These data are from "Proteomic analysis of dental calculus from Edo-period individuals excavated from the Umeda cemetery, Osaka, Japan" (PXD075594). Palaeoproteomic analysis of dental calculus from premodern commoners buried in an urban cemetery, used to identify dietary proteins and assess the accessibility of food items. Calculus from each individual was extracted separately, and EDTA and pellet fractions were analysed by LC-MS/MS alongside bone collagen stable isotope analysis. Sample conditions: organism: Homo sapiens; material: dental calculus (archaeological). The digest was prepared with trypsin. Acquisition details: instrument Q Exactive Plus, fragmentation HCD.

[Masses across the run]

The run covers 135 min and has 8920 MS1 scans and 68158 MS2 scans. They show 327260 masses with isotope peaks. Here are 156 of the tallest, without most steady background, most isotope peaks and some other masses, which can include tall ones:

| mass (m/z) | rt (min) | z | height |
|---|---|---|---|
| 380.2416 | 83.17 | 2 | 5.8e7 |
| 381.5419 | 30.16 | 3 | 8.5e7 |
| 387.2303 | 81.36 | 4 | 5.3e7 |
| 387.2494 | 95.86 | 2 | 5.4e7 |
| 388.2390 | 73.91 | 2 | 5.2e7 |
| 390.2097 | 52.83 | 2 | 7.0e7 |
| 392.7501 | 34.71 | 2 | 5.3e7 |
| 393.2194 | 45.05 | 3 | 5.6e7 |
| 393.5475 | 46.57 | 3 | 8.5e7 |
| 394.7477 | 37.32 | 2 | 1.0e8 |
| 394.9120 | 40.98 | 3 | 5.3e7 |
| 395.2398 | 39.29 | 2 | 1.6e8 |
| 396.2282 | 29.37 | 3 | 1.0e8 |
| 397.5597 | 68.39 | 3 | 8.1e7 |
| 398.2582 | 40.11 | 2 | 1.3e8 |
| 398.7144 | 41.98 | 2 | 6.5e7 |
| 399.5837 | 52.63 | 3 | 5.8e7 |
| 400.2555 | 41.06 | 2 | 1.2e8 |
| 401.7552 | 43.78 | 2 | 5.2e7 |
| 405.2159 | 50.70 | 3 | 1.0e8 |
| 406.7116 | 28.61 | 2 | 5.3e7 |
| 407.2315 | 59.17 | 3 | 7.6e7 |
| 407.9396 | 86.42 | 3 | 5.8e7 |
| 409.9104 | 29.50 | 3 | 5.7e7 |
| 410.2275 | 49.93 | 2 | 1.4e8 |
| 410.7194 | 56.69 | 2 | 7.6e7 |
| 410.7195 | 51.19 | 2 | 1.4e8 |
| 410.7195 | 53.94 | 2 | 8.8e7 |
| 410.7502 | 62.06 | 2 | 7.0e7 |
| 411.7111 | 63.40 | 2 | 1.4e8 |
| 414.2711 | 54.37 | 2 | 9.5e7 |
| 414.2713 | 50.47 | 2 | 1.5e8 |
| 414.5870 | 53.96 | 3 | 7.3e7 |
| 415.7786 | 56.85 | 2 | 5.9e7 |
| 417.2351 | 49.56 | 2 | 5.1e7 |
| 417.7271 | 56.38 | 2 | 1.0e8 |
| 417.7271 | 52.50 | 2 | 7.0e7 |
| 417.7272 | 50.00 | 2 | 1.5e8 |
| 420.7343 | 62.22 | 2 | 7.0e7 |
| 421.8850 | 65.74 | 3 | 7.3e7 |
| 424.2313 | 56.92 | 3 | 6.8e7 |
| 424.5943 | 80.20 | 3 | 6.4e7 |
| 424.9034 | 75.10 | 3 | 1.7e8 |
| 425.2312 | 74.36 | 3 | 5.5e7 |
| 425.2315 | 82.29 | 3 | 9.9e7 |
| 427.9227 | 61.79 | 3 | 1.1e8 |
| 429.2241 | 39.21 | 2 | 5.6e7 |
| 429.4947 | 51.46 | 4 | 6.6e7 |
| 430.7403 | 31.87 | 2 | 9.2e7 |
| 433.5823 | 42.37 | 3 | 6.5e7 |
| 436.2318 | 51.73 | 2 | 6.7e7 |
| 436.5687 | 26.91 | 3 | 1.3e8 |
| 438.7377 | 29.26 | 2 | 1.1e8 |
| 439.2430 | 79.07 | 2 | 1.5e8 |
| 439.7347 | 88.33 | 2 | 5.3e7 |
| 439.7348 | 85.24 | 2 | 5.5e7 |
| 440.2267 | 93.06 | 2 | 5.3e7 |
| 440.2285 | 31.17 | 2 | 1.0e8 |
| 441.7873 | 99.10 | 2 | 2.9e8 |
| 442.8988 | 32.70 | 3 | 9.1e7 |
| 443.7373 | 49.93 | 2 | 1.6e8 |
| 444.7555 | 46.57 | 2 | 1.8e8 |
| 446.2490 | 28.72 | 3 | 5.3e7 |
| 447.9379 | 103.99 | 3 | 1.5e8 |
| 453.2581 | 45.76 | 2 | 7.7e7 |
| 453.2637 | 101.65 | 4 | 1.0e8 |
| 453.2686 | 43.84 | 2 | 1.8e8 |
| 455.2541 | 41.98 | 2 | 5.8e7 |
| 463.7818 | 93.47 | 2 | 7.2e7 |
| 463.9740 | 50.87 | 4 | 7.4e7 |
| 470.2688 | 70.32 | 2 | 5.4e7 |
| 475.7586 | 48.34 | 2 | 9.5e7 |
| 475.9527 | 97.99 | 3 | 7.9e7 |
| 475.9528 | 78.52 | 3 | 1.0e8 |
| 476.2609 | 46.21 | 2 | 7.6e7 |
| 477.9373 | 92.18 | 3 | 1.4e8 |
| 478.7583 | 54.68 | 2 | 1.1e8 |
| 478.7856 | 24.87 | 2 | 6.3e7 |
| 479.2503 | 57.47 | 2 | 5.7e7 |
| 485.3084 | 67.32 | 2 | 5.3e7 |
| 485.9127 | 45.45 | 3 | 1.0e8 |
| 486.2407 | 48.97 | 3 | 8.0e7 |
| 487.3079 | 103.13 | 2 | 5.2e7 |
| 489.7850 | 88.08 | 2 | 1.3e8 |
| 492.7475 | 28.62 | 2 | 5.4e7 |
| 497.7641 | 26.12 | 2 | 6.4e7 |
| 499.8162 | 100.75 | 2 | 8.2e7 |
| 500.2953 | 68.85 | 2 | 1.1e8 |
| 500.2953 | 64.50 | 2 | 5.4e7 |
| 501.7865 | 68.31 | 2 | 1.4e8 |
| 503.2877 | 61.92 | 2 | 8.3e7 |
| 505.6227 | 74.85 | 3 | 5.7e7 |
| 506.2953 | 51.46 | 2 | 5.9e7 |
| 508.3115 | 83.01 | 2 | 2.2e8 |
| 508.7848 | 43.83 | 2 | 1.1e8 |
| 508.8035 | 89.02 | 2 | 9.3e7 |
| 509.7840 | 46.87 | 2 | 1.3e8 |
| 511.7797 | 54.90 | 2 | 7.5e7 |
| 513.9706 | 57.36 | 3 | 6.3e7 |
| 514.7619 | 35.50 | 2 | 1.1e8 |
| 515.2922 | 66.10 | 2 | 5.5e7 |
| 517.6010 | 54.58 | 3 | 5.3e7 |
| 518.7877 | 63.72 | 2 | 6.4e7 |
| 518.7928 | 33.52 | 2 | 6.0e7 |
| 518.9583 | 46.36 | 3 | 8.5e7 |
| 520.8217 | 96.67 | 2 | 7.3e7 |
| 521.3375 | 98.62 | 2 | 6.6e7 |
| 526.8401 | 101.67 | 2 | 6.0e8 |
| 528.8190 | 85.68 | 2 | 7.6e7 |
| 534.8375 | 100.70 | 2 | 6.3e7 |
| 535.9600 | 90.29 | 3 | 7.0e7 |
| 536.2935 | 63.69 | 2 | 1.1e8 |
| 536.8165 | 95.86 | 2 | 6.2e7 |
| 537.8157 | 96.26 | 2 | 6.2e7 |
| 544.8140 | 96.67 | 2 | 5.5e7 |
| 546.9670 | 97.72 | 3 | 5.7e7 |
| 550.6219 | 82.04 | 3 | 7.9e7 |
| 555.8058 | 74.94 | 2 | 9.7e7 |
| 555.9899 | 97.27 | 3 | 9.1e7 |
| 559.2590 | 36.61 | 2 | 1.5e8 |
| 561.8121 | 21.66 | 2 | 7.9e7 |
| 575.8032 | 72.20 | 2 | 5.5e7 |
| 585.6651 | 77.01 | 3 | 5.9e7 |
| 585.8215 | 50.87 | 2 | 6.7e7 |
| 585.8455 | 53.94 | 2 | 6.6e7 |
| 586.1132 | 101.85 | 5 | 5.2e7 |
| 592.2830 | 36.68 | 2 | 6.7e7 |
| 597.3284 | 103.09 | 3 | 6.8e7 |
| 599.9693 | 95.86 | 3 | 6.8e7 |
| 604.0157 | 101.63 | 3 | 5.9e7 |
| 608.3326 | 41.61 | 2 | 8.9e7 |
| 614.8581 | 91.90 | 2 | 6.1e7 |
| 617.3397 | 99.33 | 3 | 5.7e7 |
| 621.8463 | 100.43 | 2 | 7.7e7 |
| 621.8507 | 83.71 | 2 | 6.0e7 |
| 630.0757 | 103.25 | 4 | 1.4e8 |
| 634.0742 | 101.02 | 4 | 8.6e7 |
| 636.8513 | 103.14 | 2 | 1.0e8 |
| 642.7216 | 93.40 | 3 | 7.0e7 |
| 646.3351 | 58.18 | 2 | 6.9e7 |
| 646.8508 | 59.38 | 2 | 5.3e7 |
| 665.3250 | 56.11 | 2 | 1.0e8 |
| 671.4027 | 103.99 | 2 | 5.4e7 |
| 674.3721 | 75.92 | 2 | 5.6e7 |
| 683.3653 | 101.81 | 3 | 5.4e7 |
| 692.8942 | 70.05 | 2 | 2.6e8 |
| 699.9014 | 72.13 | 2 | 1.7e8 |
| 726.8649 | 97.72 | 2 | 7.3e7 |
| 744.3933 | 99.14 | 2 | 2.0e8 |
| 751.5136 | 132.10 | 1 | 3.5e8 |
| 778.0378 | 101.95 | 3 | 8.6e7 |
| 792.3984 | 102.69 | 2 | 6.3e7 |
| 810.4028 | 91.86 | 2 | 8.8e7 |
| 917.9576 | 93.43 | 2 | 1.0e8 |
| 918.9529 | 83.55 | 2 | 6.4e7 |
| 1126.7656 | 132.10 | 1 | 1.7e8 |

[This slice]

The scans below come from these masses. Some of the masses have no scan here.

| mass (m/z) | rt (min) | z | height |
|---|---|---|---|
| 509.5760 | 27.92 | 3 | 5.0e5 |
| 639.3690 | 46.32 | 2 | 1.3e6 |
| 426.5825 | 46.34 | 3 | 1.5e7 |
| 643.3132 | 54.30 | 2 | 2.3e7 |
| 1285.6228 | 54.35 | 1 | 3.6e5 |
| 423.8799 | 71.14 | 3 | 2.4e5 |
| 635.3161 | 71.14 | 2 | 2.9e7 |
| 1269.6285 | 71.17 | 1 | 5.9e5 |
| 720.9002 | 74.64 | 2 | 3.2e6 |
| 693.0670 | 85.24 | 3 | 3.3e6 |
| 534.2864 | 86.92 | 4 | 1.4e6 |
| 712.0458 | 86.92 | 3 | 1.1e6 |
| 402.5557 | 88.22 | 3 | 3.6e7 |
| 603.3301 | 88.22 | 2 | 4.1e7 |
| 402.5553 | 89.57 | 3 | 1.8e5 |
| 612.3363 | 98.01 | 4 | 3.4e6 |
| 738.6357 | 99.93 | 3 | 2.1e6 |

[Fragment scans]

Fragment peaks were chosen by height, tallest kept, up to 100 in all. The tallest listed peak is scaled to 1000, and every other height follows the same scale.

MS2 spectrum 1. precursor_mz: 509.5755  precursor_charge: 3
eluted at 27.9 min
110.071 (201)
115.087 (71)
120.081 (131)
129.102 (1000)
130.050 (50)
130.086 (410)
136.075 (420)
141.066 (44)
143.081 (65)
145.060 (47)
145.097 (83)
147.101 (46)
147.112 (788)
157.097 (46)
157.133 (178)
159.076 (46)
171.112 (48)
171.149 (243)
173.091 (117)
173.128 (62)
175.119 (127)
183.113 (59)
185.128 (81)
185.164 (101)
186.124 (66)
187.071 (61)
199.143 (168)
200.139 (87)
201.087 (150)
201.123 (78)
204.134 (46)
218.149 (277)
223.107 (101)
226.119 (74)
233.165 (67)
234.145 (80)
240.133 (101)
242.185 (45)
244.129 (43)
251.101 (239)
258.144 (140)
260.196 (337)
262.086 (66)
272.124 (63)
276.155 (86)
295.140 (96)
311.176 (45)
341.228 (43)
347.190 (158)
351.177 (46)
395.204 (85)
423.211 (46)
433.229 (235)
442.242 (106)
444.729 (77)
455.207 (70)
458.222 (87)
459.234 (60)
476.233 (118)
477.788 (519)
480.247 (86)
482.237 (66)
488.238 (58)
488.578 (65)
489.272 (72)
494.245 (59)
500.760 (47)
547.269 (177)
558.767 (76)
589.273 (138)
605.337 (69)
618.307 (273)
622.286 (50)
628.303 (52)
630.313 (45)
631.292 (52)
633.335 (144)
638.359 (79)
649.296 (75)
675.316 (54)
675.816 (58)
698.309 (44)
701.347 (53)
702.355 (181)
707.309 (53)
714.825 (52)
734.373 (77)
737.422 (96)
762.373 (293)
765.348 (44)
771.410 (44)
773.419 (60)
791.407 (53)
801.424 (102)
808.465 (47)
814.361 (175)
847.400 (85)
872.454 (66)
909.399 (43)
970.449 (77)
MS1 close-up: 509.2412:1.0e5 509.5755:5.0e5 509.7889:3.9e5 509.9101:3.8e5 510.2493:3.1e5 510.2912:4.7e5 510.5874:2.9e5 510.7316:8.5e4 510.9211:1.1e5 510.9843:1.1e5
Annotation:
m/z 129.102: y1-H2O
m/z 130.086: y1-NH3
m/z 136.075: imm Y
m/z 147.112: y1
m/z 157.133: a2
m/z 185.128: b2
m/z 258.144: y2-H2O
m/z 272.124: int. AAE
m/z 276.155: y2
m/z 341.228: b3
m/z 347.190: y3
m/z 455.207: b7++
m/z 458.222: y4-H2O
m/z 476.233: y4
m/z 488.238: p-CH4SO+++
m/z 547.269: y5
m/z 605.337: a5
m/z 618.307: y6
m/z 633.335: b5
m/z 675.316: y12-CH4SO++
m/z 675.816: y12-CH4SO++ isotope
m/z 698.309: y12-H2O++
m/z 701.347: y7-CH4SO
m/z 707.309: y12++
m/z 762.373: b6
m/z 765.348: y7
m/z 909.399: b7
Putative peptide: LARYEEM(ox)AAEAEK - confident, 99%

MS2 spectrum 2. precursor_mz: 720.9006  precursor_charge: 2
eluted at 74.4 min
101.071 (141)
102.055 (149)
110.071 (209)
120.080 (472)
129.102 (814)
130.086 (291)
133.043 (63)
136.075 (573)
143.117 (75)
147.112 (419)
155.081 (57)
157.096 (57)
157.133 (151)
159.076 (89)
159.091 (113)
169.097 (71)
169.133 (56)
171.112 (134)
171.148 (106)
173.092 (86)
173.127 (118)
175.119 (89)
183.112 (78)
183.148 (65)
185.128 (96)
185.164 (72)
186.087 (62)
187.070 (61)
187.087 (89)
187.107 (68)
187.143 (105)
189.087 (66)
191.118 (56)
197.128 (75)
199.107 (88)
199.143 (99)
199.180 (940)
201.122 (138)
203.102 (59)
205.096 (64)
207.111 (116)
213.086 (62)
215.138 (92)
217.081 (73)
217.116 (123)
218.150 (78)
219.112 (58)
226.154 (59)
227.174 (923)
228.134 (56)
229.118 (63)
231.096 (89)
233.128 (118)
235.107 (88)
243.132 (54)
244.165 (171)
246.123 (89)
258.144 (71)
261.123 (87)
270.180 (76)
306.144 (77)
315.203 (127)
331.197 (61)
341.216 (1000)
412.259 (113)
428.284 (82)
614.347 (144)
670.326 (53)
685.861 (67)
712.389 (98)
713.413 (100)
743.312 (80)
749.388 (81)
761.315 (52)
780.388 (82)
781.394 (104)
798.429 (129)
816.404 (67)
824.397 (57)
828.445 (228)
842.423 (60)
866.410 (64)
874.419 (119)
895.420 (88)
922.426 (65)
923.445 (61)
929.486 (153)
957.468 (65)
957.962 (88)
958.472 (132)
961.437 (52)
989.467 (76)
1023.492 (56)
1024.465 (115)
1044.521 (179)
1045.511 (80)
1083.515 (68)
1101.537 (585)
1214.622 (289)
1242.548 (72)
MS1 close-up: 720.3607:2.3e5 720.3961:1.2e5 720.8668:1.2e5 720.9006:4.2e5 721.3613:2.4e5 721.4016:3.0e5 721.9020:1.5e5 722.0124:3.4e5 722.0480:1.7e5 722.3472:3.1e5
Annotation:
m/z 129.102: y1-H2O
m/z 130.086: y1-NH3
m/z 147.112: y1
m/z 199.180: a2
m/z 226.154: y2-H2O
m/z 227.174: b2
m/z 244.165: y2
m/z 341.216: y3
m/z 614.347: y6
m/z 712.389: p-NH3++
m/z 713.413: y7
m/z 828.445: y8
m/z 929.486: y9
m/z 1044.521: y10
m/z 1083.515: y11-H2O
m/z 1101.537: y11
m/z 1214.622: y12
Putative peptide: ILIGDTDVTTAPPK - confident, 99%

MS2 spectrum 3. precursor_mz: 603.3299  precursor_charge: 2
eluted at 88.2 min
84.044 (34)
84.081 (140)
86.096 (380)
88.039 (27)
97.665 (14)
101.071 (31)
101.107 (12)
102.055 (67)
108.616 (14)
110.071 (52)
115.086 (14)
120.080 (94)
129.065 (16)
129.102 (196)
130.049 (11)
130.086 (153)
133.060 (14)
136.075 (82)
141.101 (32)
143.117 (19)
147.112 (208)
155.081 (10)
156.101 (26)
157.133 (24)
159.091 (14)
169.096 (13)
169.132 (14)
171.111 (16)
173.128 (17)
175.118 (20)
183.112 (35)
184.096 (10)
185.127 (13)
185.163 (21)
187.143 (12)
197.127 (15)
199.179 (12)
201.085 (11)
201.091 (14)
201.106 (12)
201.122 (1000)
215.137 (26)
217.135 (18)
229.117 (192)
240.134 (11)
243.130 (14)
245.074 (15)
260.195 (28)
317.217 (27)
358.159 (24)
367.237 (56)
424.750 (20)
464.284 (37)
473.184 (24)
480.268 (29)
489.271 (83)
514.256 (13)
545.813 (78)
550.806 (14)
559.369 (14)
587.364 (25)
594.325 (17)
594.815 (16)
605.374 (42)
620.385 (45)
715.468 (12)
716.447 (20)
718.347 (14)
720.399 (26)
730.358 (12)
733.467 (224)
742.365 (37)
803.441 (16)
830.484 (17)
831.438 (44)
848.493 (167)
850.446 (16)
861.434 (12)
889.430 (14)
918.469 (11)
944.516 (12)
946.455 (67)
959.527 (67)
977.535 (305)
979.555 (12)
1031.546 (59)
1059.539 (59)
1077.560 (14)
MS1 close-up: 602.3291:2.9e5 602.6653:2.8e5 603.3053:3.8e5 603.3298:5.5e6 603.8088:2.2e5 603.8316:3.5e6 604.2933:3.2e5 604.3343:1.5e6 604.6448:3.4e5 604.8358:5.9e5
Annotation:
m/z 84.044: imm E-H2O
m/z 84.081: imm K-NH3
m/z 86.096: imm L/I
m/z 88.039: a1
m/z 101.107: imm K
m/z 102.055: imm E
m/z 120.080: imm F
m/z 129.102: y1-H2O
m/z 130.086: y1-NH3
m/z 143.117: int. GL-CO
m/z 147.112: y1
m/z 171.111: int. GL
m/z 201.122: a2
m/z 215.137: int. IE-CO
m/z 229.117: b2
m/z 243.130: int. IE
m/z 245.074: int. ED
m/z 260.195: y2
m/z 317.217: y3
m/z 358.159: b3
m/z 367.237: y6++
m/z 424.750: y7++
m/z 464.284: y4
m/z 473.184: b4
m/z 480.268: y8-H2O++
m/z 489.271: y8++
m/z 514.256: int. EDLR
m/z 545.813: y9++
m/z 594.325: p-H2O++
m/z 594.815: p-NH3++
m/z 620.385: y5
m/z 716.447: y6-NH3
m/z 733.467: y6
m/z 742.365: b6
m/z 830.484: y7-H2O
m/z 848.493: y7
m/z 889.430: b7
m/z 946.455: b8
m/z 959.527: y8-H2O
m/z 977.535: y8
m/z 1031.546: a9
m/z 1059.539: b9
Putative peptide: DIEDLRFGLK - confident, 99%

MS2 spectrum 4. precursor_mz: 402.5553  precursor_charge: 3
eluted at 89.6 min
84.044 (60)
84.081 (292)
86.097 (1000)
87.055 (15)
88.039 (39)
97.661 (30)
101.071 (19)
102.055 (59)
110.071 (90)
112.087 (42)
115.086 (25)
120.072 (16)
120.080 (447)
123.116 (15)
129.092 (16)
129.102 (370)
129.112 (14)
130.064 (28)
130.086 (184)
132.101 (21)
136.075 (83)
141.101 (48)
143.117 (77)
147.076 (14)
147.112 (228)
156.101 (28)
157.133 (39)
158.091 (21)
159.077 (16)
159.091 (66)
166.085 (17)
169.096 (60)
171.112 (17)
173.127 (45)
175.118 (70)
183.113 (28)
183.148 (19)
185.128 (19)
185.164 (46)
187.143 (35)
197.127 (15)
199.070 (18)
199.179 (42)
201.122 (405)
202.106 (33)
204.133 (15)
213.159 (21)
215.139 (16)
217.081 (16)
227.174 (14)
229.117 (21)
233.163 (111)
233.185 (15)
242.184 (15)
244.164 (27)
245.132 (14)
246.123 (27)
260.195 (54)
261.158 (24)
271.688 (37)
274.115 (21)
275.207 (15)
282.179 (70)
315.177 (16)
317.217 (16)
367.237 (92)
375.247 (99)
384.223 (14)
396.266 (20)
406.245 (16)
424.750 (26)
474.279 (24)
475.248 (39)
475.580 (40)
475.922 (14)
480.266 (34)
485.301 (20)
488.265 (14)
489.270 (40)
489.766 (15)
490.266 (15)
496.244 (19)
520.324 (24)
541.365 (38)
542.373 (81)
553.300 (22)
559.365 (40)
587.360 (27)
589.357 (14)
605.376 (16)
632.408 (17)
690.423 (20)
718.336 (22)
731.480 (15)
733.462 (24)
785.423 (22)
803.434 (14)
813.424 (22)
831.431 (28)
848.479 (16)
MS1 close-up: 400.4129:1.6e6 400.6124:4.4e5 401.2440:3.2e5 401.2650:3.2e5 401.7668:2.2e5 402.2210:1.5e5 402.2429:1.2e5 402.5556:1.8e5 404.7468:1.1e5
Same neutral mass as scan 3, in a different charge state. The peaks in common include that scan's b2, y1, y2, y3, y6, y6++, y7++ and y8++.
Annotation:
m/z 84.044: imm E-H2O
m/z 84.081: imm K-NH3
m/z 86.097: imm L/I
m/z 88.039: a1
m/z 102.055: imm E
m/z 112.087: imm R-NH3
m/z 120.080: imm F
m/z 129.102: y1-H2O
m/z 129.112: imm R
m/z 130.086: y1-NH3
m/z 143.117: int. GL-CO
m/z 147.112: y1
m/z 171.112: int. GL
m/z 201.122: a2
m/z 229.117: b2
m/z 242.184: y2-H2O
m/z 260.195: y2
m/z 317.217: y3
m/z 367.237: y6++
m/z 424.750: y7++
m/z 474.279: int. LRFG
m/z 480.266: y8-H2O++
m/z 489.270: y8++
m/z 733.462: y6
Putative peptide: DIEDLRFGLK - confident, 98%

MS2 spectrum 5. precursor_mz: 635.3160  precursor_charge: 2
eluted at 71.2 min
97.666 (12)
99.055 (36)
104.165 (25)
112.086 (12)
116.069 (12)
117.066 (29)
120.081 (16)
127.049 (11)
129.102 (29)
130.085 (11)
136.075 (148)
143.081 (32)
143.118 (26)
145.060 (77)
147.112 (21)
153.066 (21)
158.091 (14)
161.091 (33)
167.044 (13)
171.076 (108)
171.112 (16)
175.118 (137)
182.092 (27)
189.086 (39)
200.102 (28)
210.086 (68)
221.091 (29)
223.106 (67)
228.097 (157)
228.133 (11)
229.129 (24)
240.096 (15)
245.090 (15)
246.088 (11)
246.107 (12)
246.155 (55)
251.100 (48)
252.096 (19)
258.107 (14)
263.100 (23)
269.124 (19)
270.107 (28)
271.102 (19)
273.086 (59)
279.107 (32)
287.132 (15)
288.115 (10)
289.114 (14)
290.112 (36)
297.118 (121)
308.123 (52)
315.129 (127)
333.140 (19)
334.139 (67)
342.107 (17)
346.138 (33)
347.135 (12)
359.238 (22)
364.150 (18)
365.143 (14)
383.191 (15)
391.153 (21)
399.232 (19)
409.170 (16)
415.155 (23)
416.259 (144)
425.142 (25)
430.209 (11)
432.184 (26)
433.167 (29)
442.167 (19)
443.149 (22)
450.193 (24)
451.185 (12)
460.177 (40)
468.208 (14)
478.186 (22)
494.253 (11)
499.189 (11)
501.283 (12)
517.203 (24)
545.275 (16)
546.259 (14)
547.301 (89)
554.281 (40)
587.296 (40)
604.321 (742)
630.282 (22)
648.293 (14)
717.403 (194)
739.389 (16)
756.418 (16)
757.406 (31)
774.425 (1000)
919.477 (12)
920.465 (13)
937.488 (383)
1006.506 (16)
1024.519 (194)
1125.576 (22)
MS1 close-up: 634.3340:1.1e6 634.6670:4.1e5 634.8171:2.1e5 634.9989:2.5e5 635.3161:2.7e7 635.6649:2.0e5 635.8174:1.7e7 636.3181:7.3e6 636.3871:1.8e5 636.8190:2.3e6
Annotation:
m/z 112.086: imm R-NH3
m/z 117.066: a2
m/z 127.049: b2-H2O
m/z 136.075: imm Y
m/z 143.118: int. GI-CO
m/z 145.060: b2
m/z 158.091: y1-NH3
m/z 161.091: int. ST-CO
m/z 171.076: int. ST-H2O
m/z 171.112: int. GI
m/z 175.118: y1
m/z 189.086: int. ST
m/z 221.091: int. YG
m/z 223.106: int. SY-CO
m/z 228.097: b3-H2O
m/z 228.133: int. GIG
m/z 229.129: y2-NH3
m/z 246.088: int. GMG
m/z 246.107: b3
m/z 246.155: y2
m/z 251.100: int. SY
m/z 290.112: int. SYG-H2O
m/z 308.123: int. SYG
m/z 315.129: b4-H2O
m/z 333.140: b4
m/z 359.238: y3
m/z 399.232: y4-NH3
m/z 409.170: int. TSYG
m/z 416.259: y4
m/z 478.186: b5-H2O
m/z 547.301: y5
m/z 554.281: y11-H2O++
m/z 587.296: y6-NH3
m/z 604.321: y6
m/z 648.293: b7-H2O
m/z 717.403: y7
m/z 757.406: y8-NH3
m/z 774.425: y8
m/z 920.465: y9-NH3
m/z 937.488: y9
m/z 1006.506: y10-H2O
m/z 1024.519: y10
m/z 1125.576: y11
Putative peptide: GSTSYGIGMGLAR - confident, 99%

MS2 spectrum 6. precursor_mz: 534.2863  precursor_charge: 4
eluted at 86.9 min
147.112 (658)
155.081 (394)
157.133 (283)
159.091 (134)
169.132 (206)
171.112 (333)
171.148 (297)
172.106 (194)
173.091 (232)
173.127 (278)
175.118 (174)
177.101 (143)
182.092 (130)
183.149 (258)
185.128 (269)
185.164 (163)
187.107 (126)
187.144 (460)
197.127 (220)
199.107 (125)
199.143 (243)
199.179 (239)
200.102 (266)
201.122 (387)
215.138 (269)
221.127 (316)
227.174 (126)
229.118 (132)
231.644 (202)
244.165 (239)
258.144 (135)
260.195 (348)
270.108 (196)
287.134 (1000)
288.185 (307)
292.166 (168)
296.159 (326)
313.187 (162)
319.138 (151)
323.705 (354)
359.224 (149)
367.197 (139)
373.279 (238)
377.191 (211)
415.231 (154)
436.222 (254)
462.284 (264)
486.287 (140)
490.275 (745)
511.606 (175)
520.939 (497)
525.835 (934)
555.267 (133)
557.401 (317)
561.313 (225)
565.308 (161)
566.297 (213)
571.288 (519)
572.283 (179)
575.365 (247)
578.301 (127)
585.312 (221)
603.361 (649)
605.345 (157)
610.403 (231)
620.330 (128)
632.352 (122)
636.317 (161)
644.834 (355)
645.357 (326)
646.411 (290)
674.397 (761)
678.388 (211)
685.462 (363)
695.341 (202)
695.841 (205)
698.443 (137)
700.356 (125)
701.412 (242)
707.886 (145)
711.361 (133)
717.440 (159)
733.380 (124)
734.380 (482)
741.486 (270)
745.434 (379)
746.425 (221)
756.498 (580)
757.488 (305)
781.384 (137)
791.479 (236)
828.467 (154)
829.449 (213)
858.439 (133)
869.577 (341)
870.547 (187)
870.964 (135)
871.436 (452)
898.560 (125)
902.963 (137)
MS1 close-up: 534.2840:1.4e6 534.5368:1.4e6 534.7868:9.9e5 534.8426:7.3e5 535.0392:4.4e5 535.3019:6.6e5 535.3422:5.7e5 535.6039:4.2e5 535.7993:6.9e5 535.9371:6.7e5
Annotation:
m/z 270.108: y3-NH3
m/z 287.134: y3
m/z 319.138: int. FGN
m/z 377.191: b3
m/z 415.231: y4
m/z 436.222: y8++
m/z 462.284: a4
m/z 490.275: b4
m/z 571.288: y11++
m/z 575.365: a5
m/z 578.301: y5
m/z 603.361: b5
m/z 632.352: b12++
m/z 636.317: y12-NH3++
m/z 644.834: y12++
m/z 674.397: b6
m/z 695.341: y13++
m/z 695.841: y13++ isotope
m/z 717.440: a7
m/z 734.380: y7
m/z 745.434: b7
m/z 828.467: b8-H2O
m/z 829.449: b8-NH3
m/z 870.964: y17-NH3++
m/z 871.436: y8
Putative peptide: GRYLLAATFGNVHGVYKPGN - confident, 99%

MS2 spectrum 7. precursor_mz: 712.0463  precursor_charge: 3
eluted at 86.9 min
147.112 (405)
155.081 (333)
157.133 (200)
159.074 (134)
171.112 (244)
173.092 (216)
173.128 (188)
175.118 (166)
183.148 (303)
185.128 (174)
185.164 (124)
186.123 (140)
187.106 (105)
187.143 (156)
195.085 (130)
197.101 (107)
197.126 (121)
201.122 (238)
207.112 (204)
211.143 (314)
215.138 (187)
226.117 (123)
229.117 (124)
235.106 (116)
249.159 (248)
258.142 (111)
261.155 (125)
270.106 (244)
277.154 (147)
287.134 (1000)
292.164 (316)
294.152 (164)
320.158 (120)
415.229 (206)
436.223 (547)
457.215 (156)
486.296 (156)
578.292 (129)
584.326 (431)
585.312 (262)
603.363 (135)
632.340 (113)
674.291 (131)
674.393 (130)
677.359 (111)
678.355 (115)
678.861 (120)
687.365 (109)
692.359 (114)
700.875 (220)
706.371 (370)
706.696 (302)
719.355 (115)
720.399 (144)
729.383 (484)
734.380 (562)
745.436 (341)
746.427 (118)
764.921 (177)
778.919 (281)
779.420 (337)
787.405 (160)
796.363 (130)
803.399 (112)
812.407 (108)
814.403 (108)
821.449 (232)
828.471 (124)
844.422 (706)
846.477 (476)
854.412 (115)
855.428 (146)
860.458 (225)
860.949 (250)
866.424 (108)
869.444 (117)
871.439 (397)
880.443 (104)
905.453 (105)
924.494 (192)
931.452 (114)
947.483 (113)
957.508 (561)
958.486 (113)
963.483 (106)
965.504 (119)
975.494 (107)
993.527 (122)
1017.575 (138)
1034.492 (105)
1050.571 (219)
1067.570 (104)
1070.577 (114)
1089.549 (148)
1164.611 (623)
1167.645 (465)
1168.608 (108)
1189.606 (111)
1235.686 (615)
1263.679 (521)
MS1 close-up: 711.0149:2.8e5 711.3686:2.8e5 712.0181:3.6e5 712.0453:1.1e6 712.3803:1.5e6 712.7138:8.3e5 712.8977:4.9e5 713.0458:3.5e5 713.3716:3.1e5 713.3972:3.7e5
Same neutral mass as scan 6, in a different charge state and at about the same time. Recurring here: that scan's b7, b12++, y3, y4, y5, y7, y8 and y8++.
Annotation:
m/z 197.101: b2-NH3
m/z 270.106: y3-NH3
m/z 287.134: y3
m/z 320.158: int. ATF
m/z 415.229: y4
m/z 436.223: y8++
m/z 457.215: int. HGVY
m/z 578.292: y5
m/z 603.363: b5
m/z 632.340: b12++
m/z 674.393: b6
m/z 677.359: y6
m/z 692.359: b13-NH3++
m/z 700.875: b13++
m/z 706.371: p-NH3+++
m/z 729.383: b14++
m/z 734.380: y7
m/z 745.436: b7
m/z 778.919: b15++
m/z 779.420: b15++ isotope
m/z 814.403: y16-NH3++
m/z 828.471: b8-H2O
m/z 846.477: b8
m/z 854.412: y8-NH3
m/z 860.458: b16++
m/z 871.439: y8
m/z 924.494: b17++
m/z 1050.571: b10
m/z 1164.611: b11
m/z 1235.686: a12
m/z 1263.679: b12
Putative peptide: GRYLLAATFGNVHGVYKPGN - confident, 99%

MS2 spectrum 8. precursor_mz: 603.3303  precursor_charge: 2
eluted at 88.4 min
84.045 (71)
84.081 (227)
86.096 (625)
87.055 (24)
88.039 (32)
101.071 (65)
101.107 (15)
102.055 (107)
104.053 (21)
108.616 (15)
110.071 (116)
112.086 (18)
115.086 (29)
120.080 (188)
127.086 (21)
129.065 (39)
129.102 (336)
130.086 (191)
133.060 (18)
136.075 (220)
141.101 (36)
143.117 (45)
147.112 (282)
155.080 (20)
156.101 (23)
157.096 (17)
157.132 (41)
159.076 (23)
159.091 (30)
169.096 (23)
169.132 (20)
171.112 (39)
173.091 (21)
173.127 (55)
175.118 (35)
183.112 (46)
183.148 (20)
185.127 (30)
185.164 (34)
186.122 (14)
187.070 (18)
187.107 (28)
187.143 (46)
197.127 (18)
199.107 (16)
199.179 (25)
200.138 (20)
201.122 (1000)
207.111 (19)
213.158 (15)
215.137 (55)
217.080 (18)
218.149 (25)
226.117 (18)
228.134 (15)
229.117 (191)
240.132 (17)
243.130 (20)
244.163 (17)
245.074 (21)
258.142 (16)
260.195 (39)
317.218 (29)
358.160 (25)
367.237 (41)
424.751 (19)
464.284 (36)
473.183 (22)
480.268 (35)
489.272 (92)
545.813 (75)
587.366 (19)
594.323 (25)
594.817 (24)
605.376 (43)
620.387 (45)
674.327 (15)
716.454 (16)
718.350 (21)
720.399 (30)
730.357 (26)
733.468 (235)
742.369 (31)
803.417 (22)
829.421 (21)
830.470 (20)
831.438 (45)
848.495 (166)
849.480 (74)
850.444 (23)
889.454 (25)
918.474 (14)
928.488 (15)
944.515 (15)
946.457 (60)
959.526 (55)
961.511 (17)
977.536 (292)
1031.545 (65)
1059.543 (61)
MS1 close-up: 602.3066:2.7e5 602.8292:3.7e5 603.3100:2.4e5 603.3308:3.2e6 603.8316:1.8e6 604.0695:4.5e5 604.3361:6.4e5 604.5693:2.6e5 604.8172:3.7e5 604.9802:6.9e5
The same precursor as scan 3 and at about the same time. Recurring here: that scan's y5, y6, y6++, y7, y7++, y8, y8++ and y9++.
Annotation:
m/z 84.045: imm E-H2O
m/z 84.081: imm K-NH3
m/z 86.096: imm L/I
m/z 88.039: a1
m/z 101.107: imm K
m/z 102.055: imm E
m/z 112.086: imm R-NH3
m/z 120.080: imm F
m/z 129.102: y1-H2O
m/z 130.086: y1-NH3
m/z 143.117: int. GL-CO
m/z 147.112: y1
m/z 171.112: int. GL
m/z 201.122: a2
m/z 215.137: int. IE-CO
m/z 217.080: int. ED-CO
m/z 229.117: b2
m/z 243.130: int. IE
m/z 245.074: int. ED
m/z 260.195: y2
m/z 317.218: y3
m/z 358.160: b3
m/z 367.237: y6++
m/z 424.751: y7++
m/z 464.284: y4
m/z 473.183: b4
m/z 480.268: y8-H2O++
m/z 489.272: y8++
m/z 545.813: y9++
m/z 594.323: p-H2O++
m/z 594.817: p-NH3++
m/z 620.387: y5
m/z 733.468: y6
m/z 742.369: b6
m/z 848.495: y7
m/z 946.457: b8
m/z 959.526: y8-H2O
m/z 977.536: y8
m/z 1031.545: a9
m/z 1059.543: b9
Putative peptide: DIEDLRFGLK - confident, 99%

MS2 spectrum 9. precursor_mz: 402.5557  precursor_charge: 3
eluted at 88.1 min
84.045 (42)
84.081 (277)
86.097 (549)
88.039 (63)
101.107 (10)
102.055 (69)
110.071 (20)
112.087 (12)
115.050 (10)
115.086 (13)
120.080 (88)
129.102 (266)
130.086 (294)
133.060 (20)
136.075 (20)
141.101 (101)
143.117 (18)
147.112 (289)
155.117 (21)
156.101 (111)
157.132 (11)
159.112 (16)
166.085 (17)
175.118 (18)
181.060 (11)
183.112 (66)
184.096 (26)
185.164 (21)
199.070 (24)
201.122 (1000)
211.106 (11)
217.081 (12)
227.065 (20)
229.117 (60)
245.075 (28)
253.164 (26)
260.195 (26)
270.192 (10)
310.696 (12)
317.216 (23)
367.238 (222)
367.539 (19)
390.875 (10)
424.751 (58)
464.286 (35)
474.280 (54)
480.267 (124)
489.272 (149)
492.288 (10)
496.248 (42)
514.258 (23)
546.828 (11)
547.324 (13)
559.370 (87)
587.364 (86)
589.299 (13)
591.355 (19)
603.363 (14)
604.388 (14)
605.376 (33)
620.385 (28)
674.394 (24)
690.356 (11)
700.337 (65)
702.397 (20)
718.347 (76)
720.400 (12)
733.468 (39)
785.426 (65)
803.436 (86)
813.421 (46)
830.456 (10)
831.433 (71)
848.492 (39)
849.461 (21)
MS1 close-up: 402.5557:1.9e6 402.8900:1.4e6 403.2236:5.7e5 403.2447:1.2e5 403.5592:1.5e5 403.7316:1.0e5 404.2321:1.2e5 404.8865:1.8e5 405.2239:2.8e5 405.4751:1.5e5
The same neutral mass as scan 3, at another charge and at about the same time. Shared peaks include that scan's y3, y4, y5, y6, y6++, y7, y7++ and y8++.
Annotation:
m/z 84.045: imm E-H2O
m/z 84.081: imm K-NH3
m/z 86.097: imm L/I
m/z 88.039: a1
m/z 101.107: imm K
m/z 102.055: imm E
m/z 112.087: imm R-NH3
m/z 120.080: imm F
m/z 129.102: y1-H2O
m/z 130.086: y1-NH3
m/z 147.112: y1
m/z 159.112: y3++
m/z 201.122: a2
m/z 211.106: b2-H2O
m/z 217.081: int. ED-CO
m/z 227.065: int. ED-H2O
m/z 229.117: b2
m/z 245.075: int. ED
m/z 260.195: y2
m/z 270.192: int. LR
m/z 310.696: y5++
m/z 317.216: y3
m/z 367.238: y6++
m/z 424.751: y7++
m/z 464.286: y4
m/z 474.280: int. LRFG
m/z 480.267: y8-H2O++
m/z 489.272: y8++
m/z 514.258: int. EDLR
m/z 603.363: y5-NH3
m/z 620.385: y5
m/z 733.468: y6
m/z 848.492: y7
Putative peptide: DIEDLRFGLK - confident, 99%

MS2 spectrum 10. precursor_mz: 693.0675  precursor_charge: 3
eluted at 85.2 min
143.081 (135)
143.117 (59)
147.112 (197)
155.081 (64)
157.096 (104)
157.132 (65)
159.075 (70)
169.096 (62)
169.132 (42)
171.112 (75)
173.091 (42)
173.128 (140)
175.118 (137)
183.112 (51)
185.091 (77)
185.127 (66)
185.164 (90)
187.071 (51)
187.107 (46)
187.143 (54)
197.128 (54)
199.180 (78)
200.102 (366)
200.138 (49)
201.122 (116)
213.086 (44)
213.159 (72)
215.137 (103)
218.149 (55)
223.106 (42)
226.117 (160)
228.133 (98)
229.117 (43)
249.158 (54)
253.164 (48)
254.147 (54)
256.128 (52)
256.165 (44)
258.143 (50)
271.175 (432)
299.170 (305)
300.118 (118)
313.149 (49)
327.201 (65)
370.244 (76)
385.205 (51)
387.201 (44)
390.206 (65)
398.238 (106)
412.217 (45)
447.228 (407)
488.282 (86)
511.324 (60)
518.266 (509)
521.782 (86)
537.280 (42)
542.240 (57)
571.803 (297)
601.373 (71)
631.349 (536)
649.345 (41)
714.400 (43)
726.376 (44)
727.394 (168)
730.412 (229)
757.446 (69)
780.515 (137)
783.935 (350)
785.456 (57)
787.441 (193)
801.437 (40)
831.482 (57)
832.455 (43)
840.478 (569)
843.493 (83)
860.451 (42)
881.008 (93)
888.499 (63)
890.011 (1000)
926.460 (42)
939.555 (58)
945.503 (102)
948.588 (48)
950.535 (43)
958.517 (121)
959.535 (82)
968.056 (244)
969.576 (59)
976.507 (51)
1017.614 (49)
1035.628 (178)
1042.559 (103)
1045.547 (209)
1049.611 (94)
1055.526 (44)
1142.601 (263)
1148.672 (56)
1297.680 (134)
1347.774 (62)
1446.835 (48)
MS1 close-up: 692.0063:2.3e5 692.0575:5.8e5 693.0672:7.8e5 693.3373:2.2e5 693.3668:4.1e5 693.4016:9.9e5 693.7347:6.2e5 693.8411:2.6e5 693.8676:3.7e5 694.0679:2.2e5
Annotation:
m/z 143.081: b2
m/z 155.081: int. PG
m/z 157.096: int. GV
m/z 157.132: int. IA-CO
m/z 159.075: int. AS
m/z 169.096: int. PA
m/z 175.118: y1
m/z 185.091: int. SP
m/z 185.127: int. IA
m/z 185.164: int. VL-CO
m/z 200.102: b3
m/z 213.159: int. VL
m/z 228.133: int. AGV
m/z 256.128: int. PAS
m/z 256.165: int. GVV
m/z 258.143: int. TGV
m/z 271.175: a4
m/z 299.170: b4
m/z 313.149: int. ASPG
m/z 327.201: int. AGVV
m/z 370.244: a5
m/z 390.206: y4
m/z 398.238: b5
m/z 412.217: int. PGTGV
m/z 447.228: y5
m/z 511.324: b6
m/z 518.266: y6
m/z 521.782: y12++
m/z 631.349: y7
m/z 649.345: y15++
m/z 727.394: y16++
m/z 730.412: y8
m/z 783.935: y17++
m/z 787.441: y9
m/z 840.478: y18++
m/z 881.008: y19-H2O++
m/z 890.011: y19++
m/z 945.503: y11
m/z 948.588: b10
m/z 959.535: y21-NH3++
m/z 968.056: y21++
m/z 1017.614: b11-H2O
m/z 1035.628: b11
m/z 1042.559: y12
m/z 1297.680: y15
m/z 1347.774: b15
m/z 1446.835: b16
Putative peptide: AAGVVLLRPASPGTGVIAGGSAR - confident, 99%

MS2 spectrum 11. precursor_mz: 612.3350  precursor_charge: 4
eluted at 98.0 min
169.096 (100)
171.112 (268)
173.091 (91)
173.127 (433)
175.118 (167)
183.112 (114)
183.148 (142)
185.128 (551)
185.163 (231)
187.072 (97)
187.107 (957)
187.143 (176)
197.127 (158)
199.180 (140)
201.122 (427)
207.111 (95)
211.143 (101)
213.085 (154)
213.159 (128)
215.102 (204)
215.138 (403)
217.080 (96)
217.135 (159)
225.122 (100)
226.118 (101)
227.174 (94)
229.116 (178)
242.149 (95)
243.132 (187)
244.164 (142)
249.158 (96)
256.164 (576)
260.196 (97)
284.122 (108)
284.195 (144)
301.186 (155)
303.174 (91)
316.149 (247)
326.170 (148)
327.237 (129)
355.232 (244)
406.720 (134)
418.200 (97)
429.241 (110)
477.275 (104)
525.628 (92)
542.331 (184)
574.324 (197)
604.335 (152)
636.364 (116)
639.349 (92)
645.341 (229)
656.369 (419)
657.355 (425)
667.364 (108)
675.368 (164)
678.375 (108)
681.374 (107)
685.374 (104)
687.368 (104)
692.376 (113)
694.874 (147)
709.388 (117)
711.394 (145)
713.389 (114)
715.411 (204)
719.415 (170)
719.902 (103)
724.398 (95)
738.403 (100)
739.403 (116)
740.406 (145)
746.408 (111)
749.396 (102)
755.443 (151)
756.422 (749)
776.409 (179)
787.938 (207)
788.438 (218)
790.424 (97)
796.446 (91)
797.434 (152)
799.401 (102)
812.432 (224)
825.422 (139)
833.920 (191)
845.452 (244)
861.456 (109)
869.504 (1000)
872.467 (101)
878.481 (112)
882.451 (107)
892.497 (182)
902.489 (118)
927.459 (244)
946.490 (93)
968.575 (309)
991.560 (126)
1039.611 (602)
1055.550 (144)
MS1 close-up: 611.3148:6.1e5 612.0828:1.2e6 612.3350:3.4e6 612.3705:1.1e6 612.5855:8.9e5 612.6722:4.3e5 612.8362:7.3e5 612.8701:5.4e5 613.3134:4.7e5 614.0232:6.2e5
Annotation:
m/z 175.118: y1
m/z 187.107: a2
m/z 215.102: b2
m/z 284.122: b3-H2O
m/z 284.195: int. GIL
m/z 316.149: int. SLD
m/z 406.720: y7++
m/z 525.628: y14+++
m/z 574.324: y5
m/z 711.394: y6
m/z 719.415: y13++
m/z 738.403: b7-H2O
m/z 739.403: b7-H2O isotope
m/z 756.422: b7
m/z 787.938: y14++
m/z 788.438: y14++ isotope
m/z 812.432: y7
m/z 845.452: y15++
m/z 927.459: y8
m/z 1055.550: y9
Putative peptide: DVSLDLLDHGILVKDTHGQTLR picked at isotope +1 - confident, 99%

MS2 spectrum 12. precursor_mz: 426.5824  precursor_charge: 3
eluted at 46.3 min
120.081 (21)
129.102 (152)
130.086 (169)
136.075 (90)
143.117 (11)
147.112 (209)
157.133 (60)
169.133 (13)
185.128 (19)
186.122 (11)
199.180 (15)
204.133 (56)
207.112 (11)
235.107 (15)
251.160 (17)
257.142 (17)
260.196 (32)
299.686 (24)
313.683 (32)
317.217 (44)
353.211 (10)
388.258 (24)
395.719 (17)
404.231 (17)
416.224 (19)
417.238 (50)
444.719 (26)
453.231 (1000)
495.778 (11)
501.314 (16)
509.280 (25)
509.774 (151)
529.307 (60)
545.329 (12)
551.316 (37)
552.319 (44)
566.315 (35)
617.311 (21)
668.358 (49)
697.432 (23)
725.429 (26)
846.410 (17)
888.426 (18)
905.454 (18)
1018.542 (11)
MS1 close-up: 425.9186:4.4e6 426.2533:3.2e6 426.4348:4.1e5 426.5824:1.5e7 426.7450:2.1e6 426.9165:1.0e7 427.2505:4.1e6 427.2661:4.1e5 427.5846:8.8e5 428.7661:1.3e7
Annotation:
m/z 129.102: y1-H2O
m/z 130.086: y1-NH3
m/z 136.075: imm Y
m/z 147.112: y1
m/z 207.112: int. YA-CO
m/z 235.107: int. YA
m/z 260.196: y2
m/z 395.719: b7++
m/z 444.719: b8-NH3++
m/z 453.231: b8++
m/z 509.774: b9++
m/z 545.329: y5
m/z 552.319: y10-H2O++
m/z 566.315: b10++
m/z 617.311: b5-NH3
m/z 888.426: b8-NH3
m/z 905.454: b8
m/z 1018.542: b9
Putative peptide: RRYASVGDIIK - confident, 99%

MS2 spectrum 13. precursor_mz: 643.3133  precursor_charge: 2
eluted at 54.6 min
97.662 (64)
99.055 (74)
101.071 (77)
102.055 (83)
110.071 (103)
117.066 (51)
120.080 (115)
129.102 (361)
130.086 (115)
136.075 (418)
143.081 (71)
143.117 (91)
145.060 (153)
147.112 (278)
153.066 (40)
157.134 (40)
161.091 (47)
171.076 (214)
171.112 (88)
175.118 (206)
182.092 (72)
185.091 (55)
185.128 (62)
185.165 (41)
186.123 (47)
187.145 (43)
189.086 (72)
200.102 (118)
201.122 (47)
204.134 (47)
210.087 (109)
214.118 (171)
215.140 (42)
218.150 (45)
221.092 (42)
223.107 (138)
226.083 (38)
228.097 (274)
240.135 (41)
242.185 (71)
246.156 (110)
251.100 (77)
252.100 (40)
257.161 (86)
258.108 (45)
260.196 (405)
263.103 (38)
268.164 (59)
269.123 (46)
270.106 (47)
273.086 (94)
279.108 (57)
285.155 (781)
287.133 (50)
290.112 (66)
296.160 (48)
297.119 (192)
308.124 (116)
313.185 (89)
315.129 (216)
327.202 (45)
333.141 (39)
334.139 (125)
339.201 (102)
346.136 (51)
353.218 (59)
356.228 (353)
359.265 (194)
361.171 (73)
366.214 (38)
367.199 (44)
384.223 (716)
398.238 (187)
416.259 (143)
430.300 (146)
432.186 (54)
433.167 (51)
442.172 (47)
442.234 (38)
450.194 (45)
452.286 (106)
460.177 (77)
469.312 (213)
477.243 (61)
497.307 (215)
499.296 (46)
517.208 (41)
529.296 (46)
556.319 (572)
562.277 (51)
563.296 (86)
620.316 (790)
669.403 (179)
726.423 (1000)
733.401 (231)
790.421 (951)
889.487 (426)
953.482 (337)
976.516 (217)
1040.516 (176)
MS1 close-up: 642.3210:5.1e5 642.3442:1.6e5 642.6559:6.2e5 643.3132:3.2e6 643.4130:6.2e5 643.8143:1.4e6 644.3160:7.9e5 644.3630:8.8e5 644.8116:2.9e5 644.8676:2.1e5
Against scan 5, this peptide measures about 15.99 Da heavier. Shared peaks include that scan's b2, b4, y1, y2 and y4. Moved by the same mass: scan 5's y5 to 563.296, y6 to 620.316, y7 to 733.401, y8 to 790.421, y9 to 953.482.
Annotation:
m/z 117.066: a2
m/z 136.075: imm Y
m/z 145.060: b2
m/z 175.118: y1
m/z 228.097: b3-H2O
m/z 246.156: y2
m/z 290.112: int. SYG-H2O
m/z 308.124: int. SYG
m/z 315.129: b4-H2O
m/z 333.141: b4
m/z 416.259: y4
m/z 477.243: y9++
m/z 499.296: y5-CH4SO
m/z 556.319: y6-CH4SO
m/z 562.277: y11-H2O++
m/z 563.296: y5
m/z 620.316: y6
m/z 669.403: y7-CH4SO
m/z 726.423: y8-CH4SO
m/z 733.401: y7
m/z 790.421: y8
m/z 889.487: y9-CH4SO
m/z 953.482: y9
m/z 976.516: y10-CH4SO
m/z 1040.516: y10
Putative peptide: GSTSYGIGM(ox)GLAR - confident, 99%

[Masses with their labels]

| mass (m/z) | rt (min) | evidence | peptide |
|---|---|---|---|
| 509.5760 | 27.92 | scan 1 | LARYEEM(ox)AAEAEK |
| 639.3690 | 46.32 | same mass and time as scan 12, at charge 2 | RRYASVGDIIK |
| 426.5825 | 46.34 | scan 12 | RRYASVGDIIK |
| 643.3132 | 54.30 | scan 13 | GSTSYGIGM(ox)GLAR |
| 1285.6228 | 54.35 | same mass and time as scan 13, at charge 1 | GSTSYGIGM(ox)GLAR |
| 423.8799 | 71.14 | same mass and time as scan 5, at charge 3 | GSTSYGIGMGLAR |
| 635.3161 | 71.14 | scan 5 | GSTSYGIGMGLAR |
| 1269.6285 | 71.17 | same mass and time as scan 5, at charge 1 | GSTSYGIGMGLAR |
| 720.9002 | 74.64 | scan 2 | ILIGDTDVTTAPPK |
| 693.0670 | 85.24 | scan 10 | AAGVVLLRPASPGTGVIAGGSAR |
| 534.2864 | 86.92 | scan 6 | GRYLLAATFGNVHGVYKPGN |
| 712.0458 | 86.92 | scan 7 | GRYLLAATFGNVHGVYKPGN |
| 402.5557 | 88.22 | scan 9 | DIEDLRFGLK |
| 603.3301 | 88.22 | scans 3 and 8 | DIEDLRFGLK |
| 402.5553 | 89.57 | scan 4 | DIEDLRFGLK |
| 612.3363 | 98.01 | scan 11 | DVSLDLLDHGILVKDTHGQTLR picked at isotope +1 |
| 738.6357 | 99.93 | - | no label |